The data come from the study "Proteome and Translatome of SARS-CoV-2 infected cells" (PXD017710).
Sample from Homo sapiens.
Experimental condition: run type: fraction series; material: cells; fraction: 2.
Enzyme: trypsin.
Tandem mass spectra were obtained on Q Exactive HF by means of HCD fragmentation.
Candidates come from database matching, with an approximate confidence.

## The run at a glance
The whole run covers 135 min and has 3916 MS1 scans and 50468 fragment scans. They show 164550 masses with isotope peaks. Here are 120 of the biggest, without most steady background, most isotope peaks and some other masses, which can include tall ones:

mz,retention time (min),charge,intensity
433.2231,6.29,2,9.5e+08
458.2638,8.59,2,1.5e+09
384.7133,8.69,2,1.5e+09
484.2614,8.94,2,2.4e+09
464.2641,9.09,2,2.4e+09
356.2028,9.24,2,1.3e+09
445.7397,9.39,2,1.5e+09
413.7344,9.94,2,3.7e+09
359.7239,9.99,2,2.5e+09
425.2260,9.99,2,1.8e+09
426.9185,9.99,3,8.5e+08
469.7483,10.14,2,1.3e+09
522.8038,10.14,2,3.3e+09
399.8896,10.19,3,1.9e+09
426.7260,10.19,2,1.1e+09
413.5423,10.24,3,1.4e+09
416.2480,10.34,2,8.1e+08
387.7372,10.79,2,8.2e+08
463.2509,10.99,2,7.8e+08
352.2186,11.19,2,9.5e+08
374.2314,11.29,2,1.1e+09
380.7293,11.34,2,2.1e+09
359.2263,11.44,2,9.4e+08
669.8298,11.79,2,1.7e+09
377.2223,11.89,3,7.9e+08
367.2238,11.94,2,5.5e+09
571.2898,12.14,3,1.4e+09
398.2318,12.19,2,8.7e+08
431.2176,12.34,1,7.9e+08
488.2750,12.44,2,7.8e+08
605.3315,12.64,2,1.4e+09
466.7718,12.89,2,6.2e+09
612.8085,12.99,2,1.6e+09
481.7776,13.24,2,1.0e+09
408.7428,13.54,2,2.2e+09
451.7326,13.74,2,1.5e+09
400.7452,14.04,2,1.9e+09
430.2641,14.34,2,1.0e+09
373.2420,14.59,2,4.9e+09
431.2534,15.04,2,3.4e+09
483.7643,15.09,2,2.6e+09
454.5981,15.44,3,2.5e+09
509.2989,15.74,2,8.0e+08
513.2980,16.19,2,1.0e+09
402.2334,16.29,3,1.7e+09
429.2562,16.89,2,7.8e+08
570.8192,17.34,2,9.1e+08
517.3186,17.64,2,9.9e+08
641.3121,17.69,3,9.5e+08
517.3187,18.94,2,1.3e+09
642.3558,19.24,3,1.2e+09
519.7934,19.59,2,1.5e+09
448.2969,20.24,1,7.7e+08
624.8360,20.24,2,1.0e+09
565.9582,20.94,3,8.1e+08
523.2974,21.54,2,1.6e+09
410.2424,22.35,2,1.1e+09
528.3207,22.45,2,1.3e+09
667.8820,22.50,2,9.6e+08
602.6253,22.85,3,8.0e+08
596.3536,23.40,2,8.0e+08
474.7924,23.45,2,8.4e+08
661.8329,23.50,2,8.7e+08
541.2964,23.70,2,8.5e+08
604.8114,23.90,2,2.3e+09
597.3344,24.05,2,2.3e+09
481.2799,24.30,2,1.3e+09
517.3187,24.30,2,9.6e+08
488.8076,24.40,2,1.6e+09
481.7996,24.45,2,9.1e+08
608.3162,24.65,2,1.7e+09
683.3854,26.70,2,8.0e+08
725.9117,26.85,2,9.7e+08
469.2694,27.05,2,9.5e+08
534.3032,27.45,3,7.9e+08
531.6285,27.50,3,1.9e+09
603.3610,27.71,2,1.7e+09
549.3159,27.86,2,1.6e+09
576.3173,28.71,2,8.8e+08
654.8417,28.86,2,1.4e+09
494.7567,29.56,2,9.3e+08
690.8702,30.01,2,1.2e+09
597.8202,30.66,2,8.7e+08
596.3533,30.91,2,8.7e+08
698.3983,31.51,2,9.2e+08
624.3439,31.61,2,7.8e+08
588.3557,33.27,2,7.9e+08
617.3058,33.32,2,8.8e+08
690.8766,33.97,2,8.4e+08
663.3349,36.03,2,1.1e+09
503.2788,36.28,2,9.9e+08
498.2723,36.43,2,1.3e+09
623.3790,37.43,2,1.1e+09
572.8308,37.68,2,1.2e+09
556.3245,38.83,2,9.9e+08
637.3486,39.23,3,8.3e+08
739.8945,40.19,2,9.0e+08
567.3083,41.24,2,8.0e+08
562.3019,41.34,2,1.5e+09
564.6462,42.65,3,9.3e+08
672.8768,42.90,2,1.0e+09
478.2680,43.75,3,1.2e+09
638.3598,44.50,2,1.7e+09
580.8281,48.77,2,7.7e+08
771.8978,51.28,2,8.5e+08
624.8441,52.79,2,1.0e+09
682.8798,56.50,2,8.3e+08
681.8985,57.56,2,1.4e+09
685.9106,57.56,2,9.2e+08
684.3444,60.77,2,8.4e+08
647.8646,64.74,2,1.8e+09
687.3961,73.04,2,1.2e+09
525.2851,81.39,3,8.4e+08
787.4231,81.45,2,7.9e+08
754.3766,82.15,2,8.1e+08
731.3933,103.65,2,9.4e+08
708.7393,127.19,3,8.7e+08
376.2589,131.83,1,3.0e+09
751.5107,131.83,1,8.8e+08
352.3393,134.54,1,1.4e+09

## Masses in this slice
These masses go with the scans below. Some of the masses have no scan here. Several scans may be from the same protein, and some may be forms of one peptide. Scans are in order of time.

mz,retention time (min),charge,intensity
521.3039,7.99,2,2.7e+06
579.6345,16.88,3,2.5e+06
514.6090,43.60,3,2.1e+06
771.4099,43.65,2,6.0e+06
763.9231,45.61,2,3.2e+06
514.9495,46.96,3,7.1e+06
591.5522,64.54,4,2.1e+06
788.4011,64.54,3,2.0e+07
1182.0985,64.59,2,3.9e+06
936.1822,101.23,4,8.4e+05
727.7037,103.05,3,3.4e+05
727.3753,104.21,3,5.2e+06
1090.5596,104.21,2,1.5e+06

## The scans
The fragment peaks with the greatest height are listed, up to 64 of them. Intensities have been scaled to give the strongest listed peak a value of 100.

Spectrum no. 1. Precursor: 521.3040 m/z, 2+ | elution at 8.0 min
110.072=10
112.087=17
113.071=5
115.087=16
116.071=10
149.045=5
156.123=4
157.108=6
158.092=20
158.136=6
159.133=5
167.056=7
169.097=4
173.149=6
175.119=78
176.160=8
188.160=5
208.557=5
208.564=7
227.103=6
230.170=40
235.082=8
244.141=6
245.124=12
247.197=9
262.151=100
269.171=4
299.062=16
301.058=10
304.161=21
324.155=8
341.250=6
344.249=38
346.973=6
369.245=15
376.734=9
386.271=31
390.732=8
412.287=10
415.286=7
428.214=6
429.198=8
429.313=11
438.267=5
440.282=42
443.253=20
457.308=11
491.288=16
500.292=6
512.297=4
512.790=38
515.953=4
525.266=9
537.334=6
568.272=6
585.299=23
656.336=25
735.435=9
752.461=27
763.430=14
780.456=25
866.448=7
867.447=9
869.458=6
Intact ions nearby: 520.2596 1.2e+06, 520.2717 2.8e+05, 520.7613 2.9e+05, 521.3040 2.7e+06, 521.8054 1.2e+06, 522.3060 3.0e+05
Fragment annotation: [(112.087, "imm(R-NH3)"), (157.108, "y1-H2O+"), (158.092, "y1-NH3+"), (169.097, "internal AP"), (175.119, "y1+"), (227.103, "internal PE"), (230.170, "cleaved tag"), (244.141, "y2-H2O+"), (245.124, "y2-NH3+"), (262.151, "y2+"), (324.155, "internal PPE"), (386.271, "b1+"), (390.732, "b5++"), (429.313, "a2+"), (440.282, "b2-NH3+"), (457.308, "b2+"), (512.297, "precursor-H2O++"), (512.790, "precursor-NH3++"), (537.334, "b3-NH3+"), (568.272, "y5-NH3+"), (585.299, "y5+"), (656.336, "y6+"), (752.461, "a5+"), (763.430, "b5-NH3+"), (780.456, "b5+")]
Proposed peptide: (tmt)-RAPPESR, good, 85% / something else, speculative, 15%
Protein: Thiosulfate sulfurtransferase (TST, Q16762)

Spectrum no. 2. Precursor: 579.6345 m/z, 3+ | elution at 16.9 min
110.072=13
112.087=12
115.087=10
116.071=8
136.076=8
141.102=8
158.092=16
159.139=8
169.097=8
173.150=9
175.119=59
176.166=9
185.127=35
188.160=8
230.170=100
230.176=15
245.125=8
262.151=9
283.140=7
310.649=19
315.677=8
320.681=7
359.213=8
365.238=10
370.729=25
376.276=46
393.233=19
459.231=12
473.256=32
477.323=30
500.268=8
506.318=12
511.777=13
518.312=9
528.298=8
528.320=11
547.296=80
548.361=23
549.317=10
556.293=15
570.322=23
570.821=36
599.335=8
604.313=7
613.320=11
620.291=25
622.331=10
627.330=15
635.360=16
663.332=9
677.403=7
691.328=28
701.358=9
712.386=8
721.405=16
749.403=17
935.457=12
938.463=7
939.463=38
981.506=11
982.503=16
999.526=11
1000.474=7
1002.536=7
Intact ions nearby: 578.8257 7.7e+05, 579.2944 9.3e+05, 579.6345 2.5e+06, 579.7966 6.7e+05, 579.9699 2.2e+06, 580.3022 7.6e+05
Fragment annotation: [(230.170, "cleaved tag"), (359.213, "b1+"), (376.276, "y1+"), (473.256, "b2+"), (477.323, "y2+"), (548.361, "y3+"), (556.293, "b3-CH4SO+"), (620.291, "b3+"), (627.330, "b4-CH4SO+"), (663.332, "a4+"), (677.403, "y4+"), (691.328, "b4+")]
Proposed peptide: (tmt)-ENM(ox)APANSEATK(tmt), firm, 99%
Protein: Rab11 family-interacting protein 1 (RAB11FIP1, Q6WKZ4)

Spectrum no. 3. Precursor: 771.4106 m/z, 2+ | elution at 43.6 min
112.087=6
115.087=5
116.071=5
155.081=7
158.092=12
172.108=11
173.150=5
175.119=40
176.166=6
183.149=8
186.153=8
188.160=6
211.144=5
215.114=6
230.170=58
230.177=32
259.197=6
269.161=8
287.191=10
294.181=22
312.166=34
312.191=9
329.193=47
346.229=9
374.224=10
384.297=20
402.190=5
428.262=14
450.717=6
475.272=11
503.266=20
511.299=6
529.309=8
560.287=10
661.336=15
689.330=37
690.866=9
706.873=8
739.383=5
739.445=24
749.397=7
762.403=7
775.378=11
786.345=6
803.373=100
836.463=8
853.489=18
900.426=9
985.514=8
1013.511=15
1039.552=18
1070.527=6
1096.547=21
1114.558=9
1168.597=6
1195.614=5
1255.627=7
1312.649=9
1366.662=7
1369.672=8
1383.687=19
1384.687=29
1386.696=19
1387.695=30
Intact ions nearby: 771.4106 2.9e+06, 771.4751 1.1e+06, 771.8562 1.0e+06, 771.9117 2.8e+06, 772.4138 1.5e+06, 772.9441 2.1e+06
Fragment annotation: [(112.087, "imm(R-NH3)"), (155.081, "internal PG"), (158.092, "y1-NH3+"), (175.119, "y1+"), (183.149, "internal PL-CO"), (211.144, "internal PL"), (215.114, "y2-NH3+"), (230.170, "cleaved tag"), (259.197, "a1+"), (287.191, "b1+"), (294.181, "internal PLT-H2O"), (312.166, "y3-NH3+"), (312.191, "internal PLT"), (329.193, "y3+"), (346.229, "a2+"), (374.224, "b2+"), (428.262, "y4+"), (475.272, "a3+"), (503.266, "b3+"), (511.299, "y5-H2O+"), (529.309, "y5+"), (560.287, "b4+"), (661.336, "a5+"), (689.330, "b5+"), (739.445, "y7+"), (762.403, "precursor-H2O++"), (775.378, "a6+"), (786.345, "b6-NH3+"), (803.373, "b6+"), (836.463, "y8-NH3+"), (853.489, "y8+"), (900.426, "b7+"), (985.514, "a8+"), (1013.511, "b8+"), (1039.552, "y10+"), (1096.547, "b9-H2O+"), (1114.558, "b9+"), (1168.597, "y11+"), (1195.614, "b10-H2O+"), (1255.627, "y12+")]
Proposed peptide: (tmt)-GSEGENPLTVPGR, firm, 99%
Protein: Rab11 family-interacting protein 1 (RAB11FIP1, Q6WKZ4)

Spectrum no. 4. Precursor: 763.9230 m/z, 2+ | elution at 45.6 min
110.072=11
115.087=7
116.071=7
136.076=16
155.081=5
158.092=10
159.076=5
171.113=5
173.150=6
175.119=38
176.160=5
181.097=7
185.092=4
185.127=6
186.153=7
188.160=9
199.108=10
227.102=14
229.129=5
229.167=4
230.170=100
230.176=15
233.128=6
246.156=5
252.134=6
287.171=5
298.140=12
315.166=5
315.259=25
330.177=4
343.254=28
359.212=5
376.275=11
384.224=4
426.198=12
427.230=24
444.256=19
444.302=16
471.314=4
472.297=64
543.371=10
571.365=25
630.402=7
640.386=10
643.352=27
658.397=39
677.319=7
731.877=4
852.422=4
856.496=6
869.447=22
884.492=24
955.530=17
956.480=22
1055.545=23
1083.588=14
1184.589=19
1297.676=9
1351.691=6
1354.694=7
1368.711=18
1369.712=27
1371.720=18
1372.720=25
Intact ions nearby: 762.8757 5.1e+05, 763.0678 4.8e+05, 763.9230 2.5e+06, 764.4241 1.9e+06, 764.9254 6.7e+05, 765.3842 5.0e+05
Fragment annotation: [(158.092, "y1-NH3+"), (171.113, "internal PT-CO"), (175.119, "y1+"), (181.097, "internal PT-H2O"), (185.092, "internal SP"), (199.108, "internal PT"), (227.102, "internal PE"), (229.129, "y2-NH3+"), (230.170, "cleaved tag"), (246.156, "y2+"), (298.140, "internal PEA"), (315.259, "a1+"), (330.177, "y3-NH3+"), (343.254, "b1+"), (426.198, "internal PEAQ"), (427.230, "y4-NH3+"), (444.256, "y4+"), (444.302, "a2+"), (472.297, "b2+"), (543.371, "a3+"), (571.365, "b3+"), (630.402, "a4+"), (640.386, "b4-H2O+"), (643.352, "y6+"), (658.397, "b4+"), (852.422, "y8-NH3+"), (856.496, "a6+"), (869.447, "y8+"), (884.492, "b6+"), (955.530, "b7+"), (956.480, "y9+"), (1055.545, "y10+"), (1083.588, "b8+"), (1184.589, "y11+")]
Proposed peptide: (tmt)-LEVSPEAQPTAR, firm, 99%
Protein: Rab11 family-interacting protein 1 (RAB11FIP1, Q6WKZ4)

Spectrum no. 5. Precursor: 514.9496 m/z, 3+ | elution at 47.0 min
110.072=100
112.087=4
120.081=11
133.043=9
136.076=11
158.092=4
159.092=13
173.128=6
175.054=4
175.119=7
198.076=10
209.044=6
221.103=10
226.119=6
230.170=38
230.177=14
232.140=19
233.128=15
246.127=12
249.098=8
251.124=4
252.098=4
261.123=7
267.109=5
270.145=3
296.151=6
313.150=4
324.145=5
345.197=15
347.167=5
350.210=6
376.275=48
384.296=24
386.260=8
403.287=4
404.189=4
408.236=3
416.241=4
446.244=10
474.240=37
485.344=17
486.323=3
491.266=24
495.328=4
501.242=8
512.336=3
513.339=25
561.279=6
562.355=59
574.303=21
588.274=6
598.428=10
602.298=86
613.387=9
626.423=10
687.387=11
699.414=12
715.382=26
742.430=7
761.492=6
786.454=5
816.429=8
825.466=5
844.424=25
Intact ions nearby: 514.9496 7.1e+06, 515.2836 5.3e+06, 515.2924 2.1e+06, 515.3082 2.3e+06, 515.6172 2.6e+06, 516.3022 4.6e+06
Fragment annotation: [(110.072, "imm(H)"), (159.092, "imm(W)"), (230.170, "cleaved tag"), (249.098, "internal EH-H2O"), (267.109, "internal EH"), (296.151, "internal HW-CO"), (324.145, "internal HW"), (345.197, "b1+"), (350.210, "y3++"), (376.275, "y1+"), (446.244, "a2+"), (474.240, "b2+"), (562.355, "y2+"), (574.303, "a3+"), (602.298, "b3+"), (687.387, "a4+"), (699.414, "y3+"), (715.382, "b4+"), (816.429, "a5+"), (844.424, "b5+")]
Proposed peptide: (tmt)-DEQIEHWK(tmt), firm, 99%
Protein: Lysine-specific histone demethylase 1A (KDM1A, O60341)
Probably mixed in: (tmt)-GVQVETISPGDGR, 3+, precursor 515.28. Ions: y1+ 175.119, y2+ 232.140, y3+ 347.167, b2+ 386.260, y4+ 404.189, y5+ 501.242, y6+ 588.274, b4+ 613.387, b5+ 742.430

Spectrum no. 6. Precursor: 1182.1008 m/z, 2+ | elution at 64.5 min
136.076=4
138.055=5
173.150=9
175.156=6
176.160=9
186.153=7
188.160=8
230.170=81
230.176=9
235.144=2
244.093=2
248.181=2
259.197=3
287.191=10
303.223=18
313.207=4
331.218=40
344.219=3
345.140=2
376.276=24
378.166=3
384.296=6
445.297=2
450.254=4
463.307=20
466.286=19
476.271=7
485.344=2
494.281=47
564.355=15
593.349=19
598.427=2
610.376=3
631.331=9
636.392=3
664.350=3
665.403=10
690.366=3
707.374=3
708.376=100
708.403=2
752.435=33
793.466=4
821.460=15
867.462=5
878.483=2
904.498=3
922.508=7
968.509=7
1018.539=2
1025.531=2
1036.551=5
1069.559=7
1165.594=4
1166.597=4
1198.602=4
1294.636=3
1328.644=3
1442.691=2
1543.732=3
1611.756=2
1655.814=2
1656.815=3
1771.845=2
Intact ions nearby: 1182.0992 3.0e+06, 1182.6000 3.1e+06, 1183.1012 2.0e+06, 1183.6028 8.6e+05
Fragment annotation: [(136.076, "imm(Y)"), (230.170, "cleaved tag"), (244.093, "internal NE"), (303.223, "a1+"), (331.218, "b1+"), (345.140, "internal TNE"), (376.276, "y1+"), (378.166, "internal YVD"), (445.297, "y2-H2O+"), (463.307, "y2+"), (466.286, "a2+"), (476.271, "b2-H2O+"), (494.281, "b2+"), (564.355, "y3+"), (593.349, "b3+"), (665.403, "y4+"), (690.366, "b4-H2O+"), (708.376, "b4+"), (752.435, "y5+"), (793.466, "a5+"), (821.460, "b5+"), (867.462, "y6+"), (904.498, "b6-H2O+"), (922.508, "b6+"), (968.509, "y7+"), (1018.539, "b7-H2O+"), (1036.551, "b7+"), (1069.559, "y8+"), (1165.594, "b8+"), (1166.597, "b8+ M+1"), (1198.602, "y9+"), (1294.636, "b9+"), (1611.756, "b12+"), (1655.814, "y13+"), (1656.815, "y13+ M+1")]
Proposed peptide: (tmt)-TYVDLTNEETTDSTTSK(tmt), firm, 99%
Protein: Tyrosyl-DNA phosphodiesterase 2 (TDP2, O95551)

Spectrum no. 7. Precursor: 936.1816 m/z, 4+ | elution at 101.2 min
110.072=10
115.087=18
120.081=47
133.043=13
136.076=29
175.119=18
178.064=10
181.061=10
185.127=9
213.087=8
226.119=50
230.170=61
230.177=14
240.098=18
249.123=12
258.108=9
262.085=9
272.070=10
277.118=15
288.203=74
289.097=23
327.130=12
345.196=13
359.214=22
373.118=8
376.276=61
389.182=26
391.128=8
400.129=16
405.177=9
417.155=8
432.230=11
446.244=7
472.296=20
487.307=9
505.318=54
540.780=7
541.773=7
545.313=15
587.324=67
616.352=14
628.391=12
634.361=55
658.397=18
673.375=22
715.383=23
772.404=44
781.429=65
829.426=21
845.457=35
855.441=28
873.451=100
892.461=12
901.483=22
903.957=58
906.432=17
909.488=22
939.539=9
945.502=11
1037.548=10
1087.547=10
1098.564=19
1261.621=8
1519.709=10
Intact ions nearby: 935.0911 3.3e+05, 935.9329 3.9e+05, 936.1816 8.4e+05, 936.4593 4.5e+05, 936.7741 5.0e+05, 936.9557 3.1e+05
Fragment annotation: [(120.081, "imm(F)"), (133.043, "imm(C(cam))"), (136.076, "imm(Y)"), (226.119, "internal PQ"), (230.170, "cleaved tag"), (240.098, "internal EQ-H2O"), (249.123, "internal FE-CO"), (258.108, "internal EQ"), (277.118, "internal FE"), (289.097, "internal QC(cam)"), (359.214, "b1+"), (373.118, "internal M(ox)EN-H2O"), (376.276, "y1+"), (389.182, "internal PQY"), (391.128, "internal M(ox)EN"), (405.177, "internal FEQ"), (417.155, "internal QC(cam)Q"), (446.244, "y5-H2O++"), (472.296, "b2+"), (487.307, "y2-H2O+"), (505.318, "y2+"), (587.324, "b3+"), (616.352, "y3-H2O+"), (634.361, "y3+"), (715.383, "b4+"), (772.404, "b5+"), (781.429, "y4+"), (845.457, "a6+"), (855.441, "b6-H2O+"), (873.451, "b6+"), (892.461, "y5-NH3+"), (906.432, "y12-NH3++"), (909.488, "y5+"), (1037.548, "y6+"), (1098.564, "b8+"), (1261.621, "b9+")]
Proposed peptide: (tmt)-ELDQGTPQYM(ox)ENMEQVFEQC(cam)QQFEEK(tmt) picked at isotope +2, tentative, 55% / (tmt)-ELDQGTPQYMENM(ox)EQVFEQC(cam)QQFEEK(tmt) picked at isotope +2, tentative, 45%
Protein: Protein kinase C and casein kinase substrate in neurons protein 2 (PACSIN2, Q9UNF0)

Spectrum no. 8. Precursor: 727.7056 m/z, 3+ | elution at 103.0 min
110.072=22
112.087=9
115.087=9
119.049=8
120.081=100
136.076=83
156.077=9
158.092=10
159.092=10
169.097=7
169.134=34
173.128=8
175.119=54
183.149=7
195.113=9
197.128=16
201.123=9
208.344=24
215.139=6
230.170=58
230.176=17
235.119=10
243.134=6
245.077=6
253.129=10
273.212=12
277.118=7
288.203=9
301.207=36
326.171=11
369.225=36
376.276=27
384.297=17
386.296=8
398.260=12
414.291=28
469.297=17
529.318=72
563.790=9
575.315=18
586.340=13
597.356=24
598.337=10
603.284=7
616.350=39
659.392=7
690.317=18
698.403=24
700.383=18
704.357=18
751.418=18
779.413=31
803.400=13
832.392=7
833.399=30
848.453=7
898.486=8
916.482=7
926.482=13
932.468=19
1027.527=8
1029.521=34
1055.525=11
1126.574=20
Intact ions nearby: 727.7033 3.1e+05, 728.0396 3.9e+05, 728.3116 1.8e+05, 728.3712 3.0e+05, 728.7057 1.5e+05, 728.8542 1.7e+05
Fragment annotation: [(112.087, "imm(R-NH3)"), (120.081, "imm(F)"), (136.076, "imm(Y)"), (158.092, "y1-NH3+"), (169.134, "internal PV-CO"), (175.119, "y1+"), (195.113, "internal PP"), (197.128, "internal PV"), (215.139, "internal LE-CO"), (230.170, "cleaved tag"), (243.134, "internal LE"), (273.212, "a1+"), (277.118, "internal FE"), (301.207, "b1+"), (326.171, "internal PVE"), (386.296, "a2+"), (414.291, "b2+"), (529.318, "b3+"), (563.790, "y10++"), (575.315, "y5+"), (598.337, "b4-H2O+"), (616.350, "b4+"), (704.357, "y6+"), (751.418, "a5+"), (779.413, "b5+"), (833.399, "y7+"), (898.486, "a6+"), (926.482, "b6+"), (932.468, "y8+"), (1027.527, "a7+"), (1029.521, "y9+"), (1055.525, "b7+"), (1126.574, "y10+")]
Proposed peptide: (tmt)-ALN(deam)SYFEPPVEESALER, firm, 99%
Protein: Tyrosyl-DNA phosphodiesterase 2 (TDP2, O95551)

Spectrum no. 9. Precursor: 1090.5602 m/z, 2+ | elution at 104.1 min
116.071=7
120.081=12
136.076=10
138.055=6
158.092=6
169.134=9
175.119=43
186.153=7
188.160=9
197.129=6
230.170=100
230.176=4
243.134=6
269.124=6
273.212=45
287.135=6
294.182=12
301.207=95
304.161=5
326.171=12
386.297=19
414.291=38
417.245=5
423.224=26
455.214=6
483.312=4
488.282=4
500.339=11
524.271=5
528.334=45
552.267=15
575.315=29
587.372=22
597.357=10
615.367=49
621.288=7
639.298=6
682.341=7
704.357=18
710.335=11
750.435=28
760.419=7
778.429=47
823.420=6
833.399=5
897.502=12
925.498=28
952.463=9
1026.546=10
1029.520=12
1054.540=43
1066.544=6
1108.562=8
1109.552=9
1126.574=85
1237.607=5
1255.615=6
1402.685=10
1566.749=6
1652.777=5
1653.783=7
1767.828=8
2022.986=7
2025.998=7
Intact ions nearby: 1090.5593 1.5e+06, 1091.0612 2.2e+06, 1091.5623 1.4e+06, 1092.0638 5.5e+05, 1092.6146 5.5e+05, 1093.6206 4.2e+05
Compared with scan 8, this peptide measures about 0.99 Da lighter. Recurring here: that scan's b1+, b2+, y1+, y5+, y6+, y7+, y9+ and y10+. Shifted by that mass: that scan's b3+ to 528.334, b4+ to 615.367, b5+ to 778.429, b6+ to 925.498, b7+ to 1054.540.
Fragment annotation: [(120.081, "imm(F)"), (136.076, "imm(Y)"), (158.092, "y1-NH3+"), (169.134, "internal PV-CO"), (175.119, "y1+"), (197.129, "internal PV"), (230.170, "cleaved tag"), (243.134, "internal LE"), (273.212, "a1+"), (287.135, "y2-NH3+"), (294.182, "internal PPV"), (301.207, "b1+"), (304.161, "y2+"), (326.171, "internal PVE"), (386.297, "a2+"), (414.291, "b2+"), (417.245, "y3+"), (423.224, "internal EPPV"), (455.214, "internal PVEE"), (488.282, "y4+"), (500.339, "a3+"), (528.334, "b3+"), (552.267, "internal PPVEE"), (575.315, "y5+"), (587.372, "a4+"), (597.357, "b4-H2O+"), (615.367, "b4+"), (639.298, "internal PPVEES"), (704.357, "y6+"), (750.435, "a5+"), (760.419, "b5-H2O+"), (778.429, "b5+"), (833.399, "y7+"), (897.502, "a6+"), (925.498, "b6+"), (1026.546, "a7+"), (1029.520, "y9+"), (1054.540, "b7+"), (1108.562, "y10-H2O+"), (1109.552, "y10-NH3+"), (1126.574, "y10+"), (1237.607, "y11-H2O+"), (1255.615, "y11+"), (1402.685, "y12+"), (1652.777, "y14+"), (1653.783, "y14+ M+1")]
Proposed peptide: (tmt)-ALNSYFEPPVEESALER, firm, 99%
Protein: Tyrosyl-DNA phosphodiesterase 2 (TDP2, O95551)

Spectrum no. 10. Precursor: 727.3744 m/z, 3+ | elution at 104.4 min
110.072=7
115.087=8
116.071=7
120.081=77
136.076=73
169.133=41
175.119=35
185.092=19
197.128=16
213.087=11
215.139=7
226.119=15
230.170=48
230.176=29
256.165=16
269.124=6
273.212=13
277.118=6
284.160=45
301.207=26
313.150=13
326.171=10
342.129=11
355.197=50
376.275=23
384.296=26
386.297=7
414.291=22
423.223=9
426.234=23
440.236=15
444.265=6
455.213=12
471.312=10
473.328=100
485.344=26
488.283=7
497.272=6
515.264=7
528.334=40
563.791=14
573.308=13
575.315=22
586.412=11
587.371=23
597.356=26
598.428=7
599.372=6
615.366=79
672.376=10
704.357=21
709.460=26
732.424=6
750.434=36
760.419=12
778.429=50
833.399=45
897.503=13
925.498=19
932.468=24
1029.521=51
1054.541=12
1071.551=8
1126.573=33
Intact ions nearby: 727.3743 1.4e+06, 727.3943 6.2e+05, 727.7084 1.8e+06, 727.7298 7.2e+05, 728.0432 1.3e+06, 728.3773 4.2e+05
Same neutral mass as scan 9, in a different charge state and at about the same time. Shared peaks include scan 9's b7+, y1+, y4+, y5+, y6+, y7+, y9+ and y10+.
Fragment annotation: [(120.081, "imm(F)"), (136.076, "imm(Y)"), (169.133, "internal PV-CO"), (175.119, "y1+"), (197.128, "internal PV"), (230.170, "cleaved tag"), (273.212, "a1+"), (277.118, "internal FE"), (301.207, "b1+"), (326.171, "internal PVE"), (386.297, "a2+"), (414.291, "b2+"), (423.223, "internal EPPV"), (455.213, "internal PVEE"), (488.283, "y4+"), (515.264, "y9++"), (528.334, "b3+"), (563.791, "y10++"), (575.315, "y5+"), (587.371, "a4+"), (597.356, "b4-H2O+"), (615.366, "b4+"), (704.357, "y6+"), (750.434, "a5+"), (760.419, "b5-H2O+"), (778.429, "b5+"), (833.399, "y7+"), (897.503, "a6+"), (925.498, "b6+"), (932.468, "y8+"), (1029.521, "y9+"), (1054.541, "b7+"), (1126.573, "y10+")]
Proposed peptide: (tmt)-ALNSYFEPPVEESALER, firm, 99%
Protein: Tyrosyl-DNA phosphodiesterase 2 (TDP2, O95551)

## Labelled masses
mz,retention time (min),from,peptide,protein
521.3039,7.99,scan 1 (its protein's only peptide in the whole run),(tmt)-RAPPESR,TST (rests on one peptide)
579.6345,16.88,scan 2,(tmt)-ENM(ox)APANSEATK(tmt),RAB11FIP1
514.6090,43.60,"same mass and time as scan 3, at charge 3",(tmt)-GSEGENPLTVPGR,RAB11FIP1
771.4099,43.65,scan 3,(tmt)-GSEGENPLTVPGR,RAB11FIP1
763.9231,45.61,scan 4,(tmt)-LEVSPEAQPTAR,RAB11FIP1
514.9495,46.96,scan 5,(tmt)-DEQIEHWK(tmt),KDM1A
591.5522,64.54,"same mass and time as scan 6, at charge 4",(tmt)-TYVDLTNEETTDSTTSK(tmt),TDP2
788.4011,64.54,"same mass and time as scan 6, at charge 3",(tmt)-TYVDLTNEETTDSTTSK(tmt),TDP2
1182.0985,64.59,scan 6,(tmt)-TYVDLTNEETTDSTTSK(tmt),TDP2
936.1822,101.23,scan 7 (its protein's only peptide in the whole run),(tmt)-ELDQGTPQYM(ox)ENMEQVFEQC(cam)QQFEEK(tmt) picked at isotope +2 (site uncertain),PACSIN2 (rests on one peptide)
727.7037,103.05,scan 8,(tmt)-ALN(deam)SYFEPPVEESALER,TDP2
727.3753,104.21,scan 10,(tmt)-ALNSYFEPPVEESALER,TDP2
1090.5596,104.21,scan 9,(tmt)-ALNSYFEPPVEESALER,TDP2

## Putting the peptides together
- Scans 2, 3 and 4: 3 peptides of Rab11 family-interacting protein 1 (RAB11FIP1, Q6WKZ4). These scans cover residues 410-421, 449-461 and 542-553 of its 1283 residues.
- Scans 6, 8, 9 and 10: 2 peptides of Tyrosyl-DNA phosphodiesterase 2 (TDP2, O95551). These scans cover residues 57-73 and 83-99 of its 362 residues.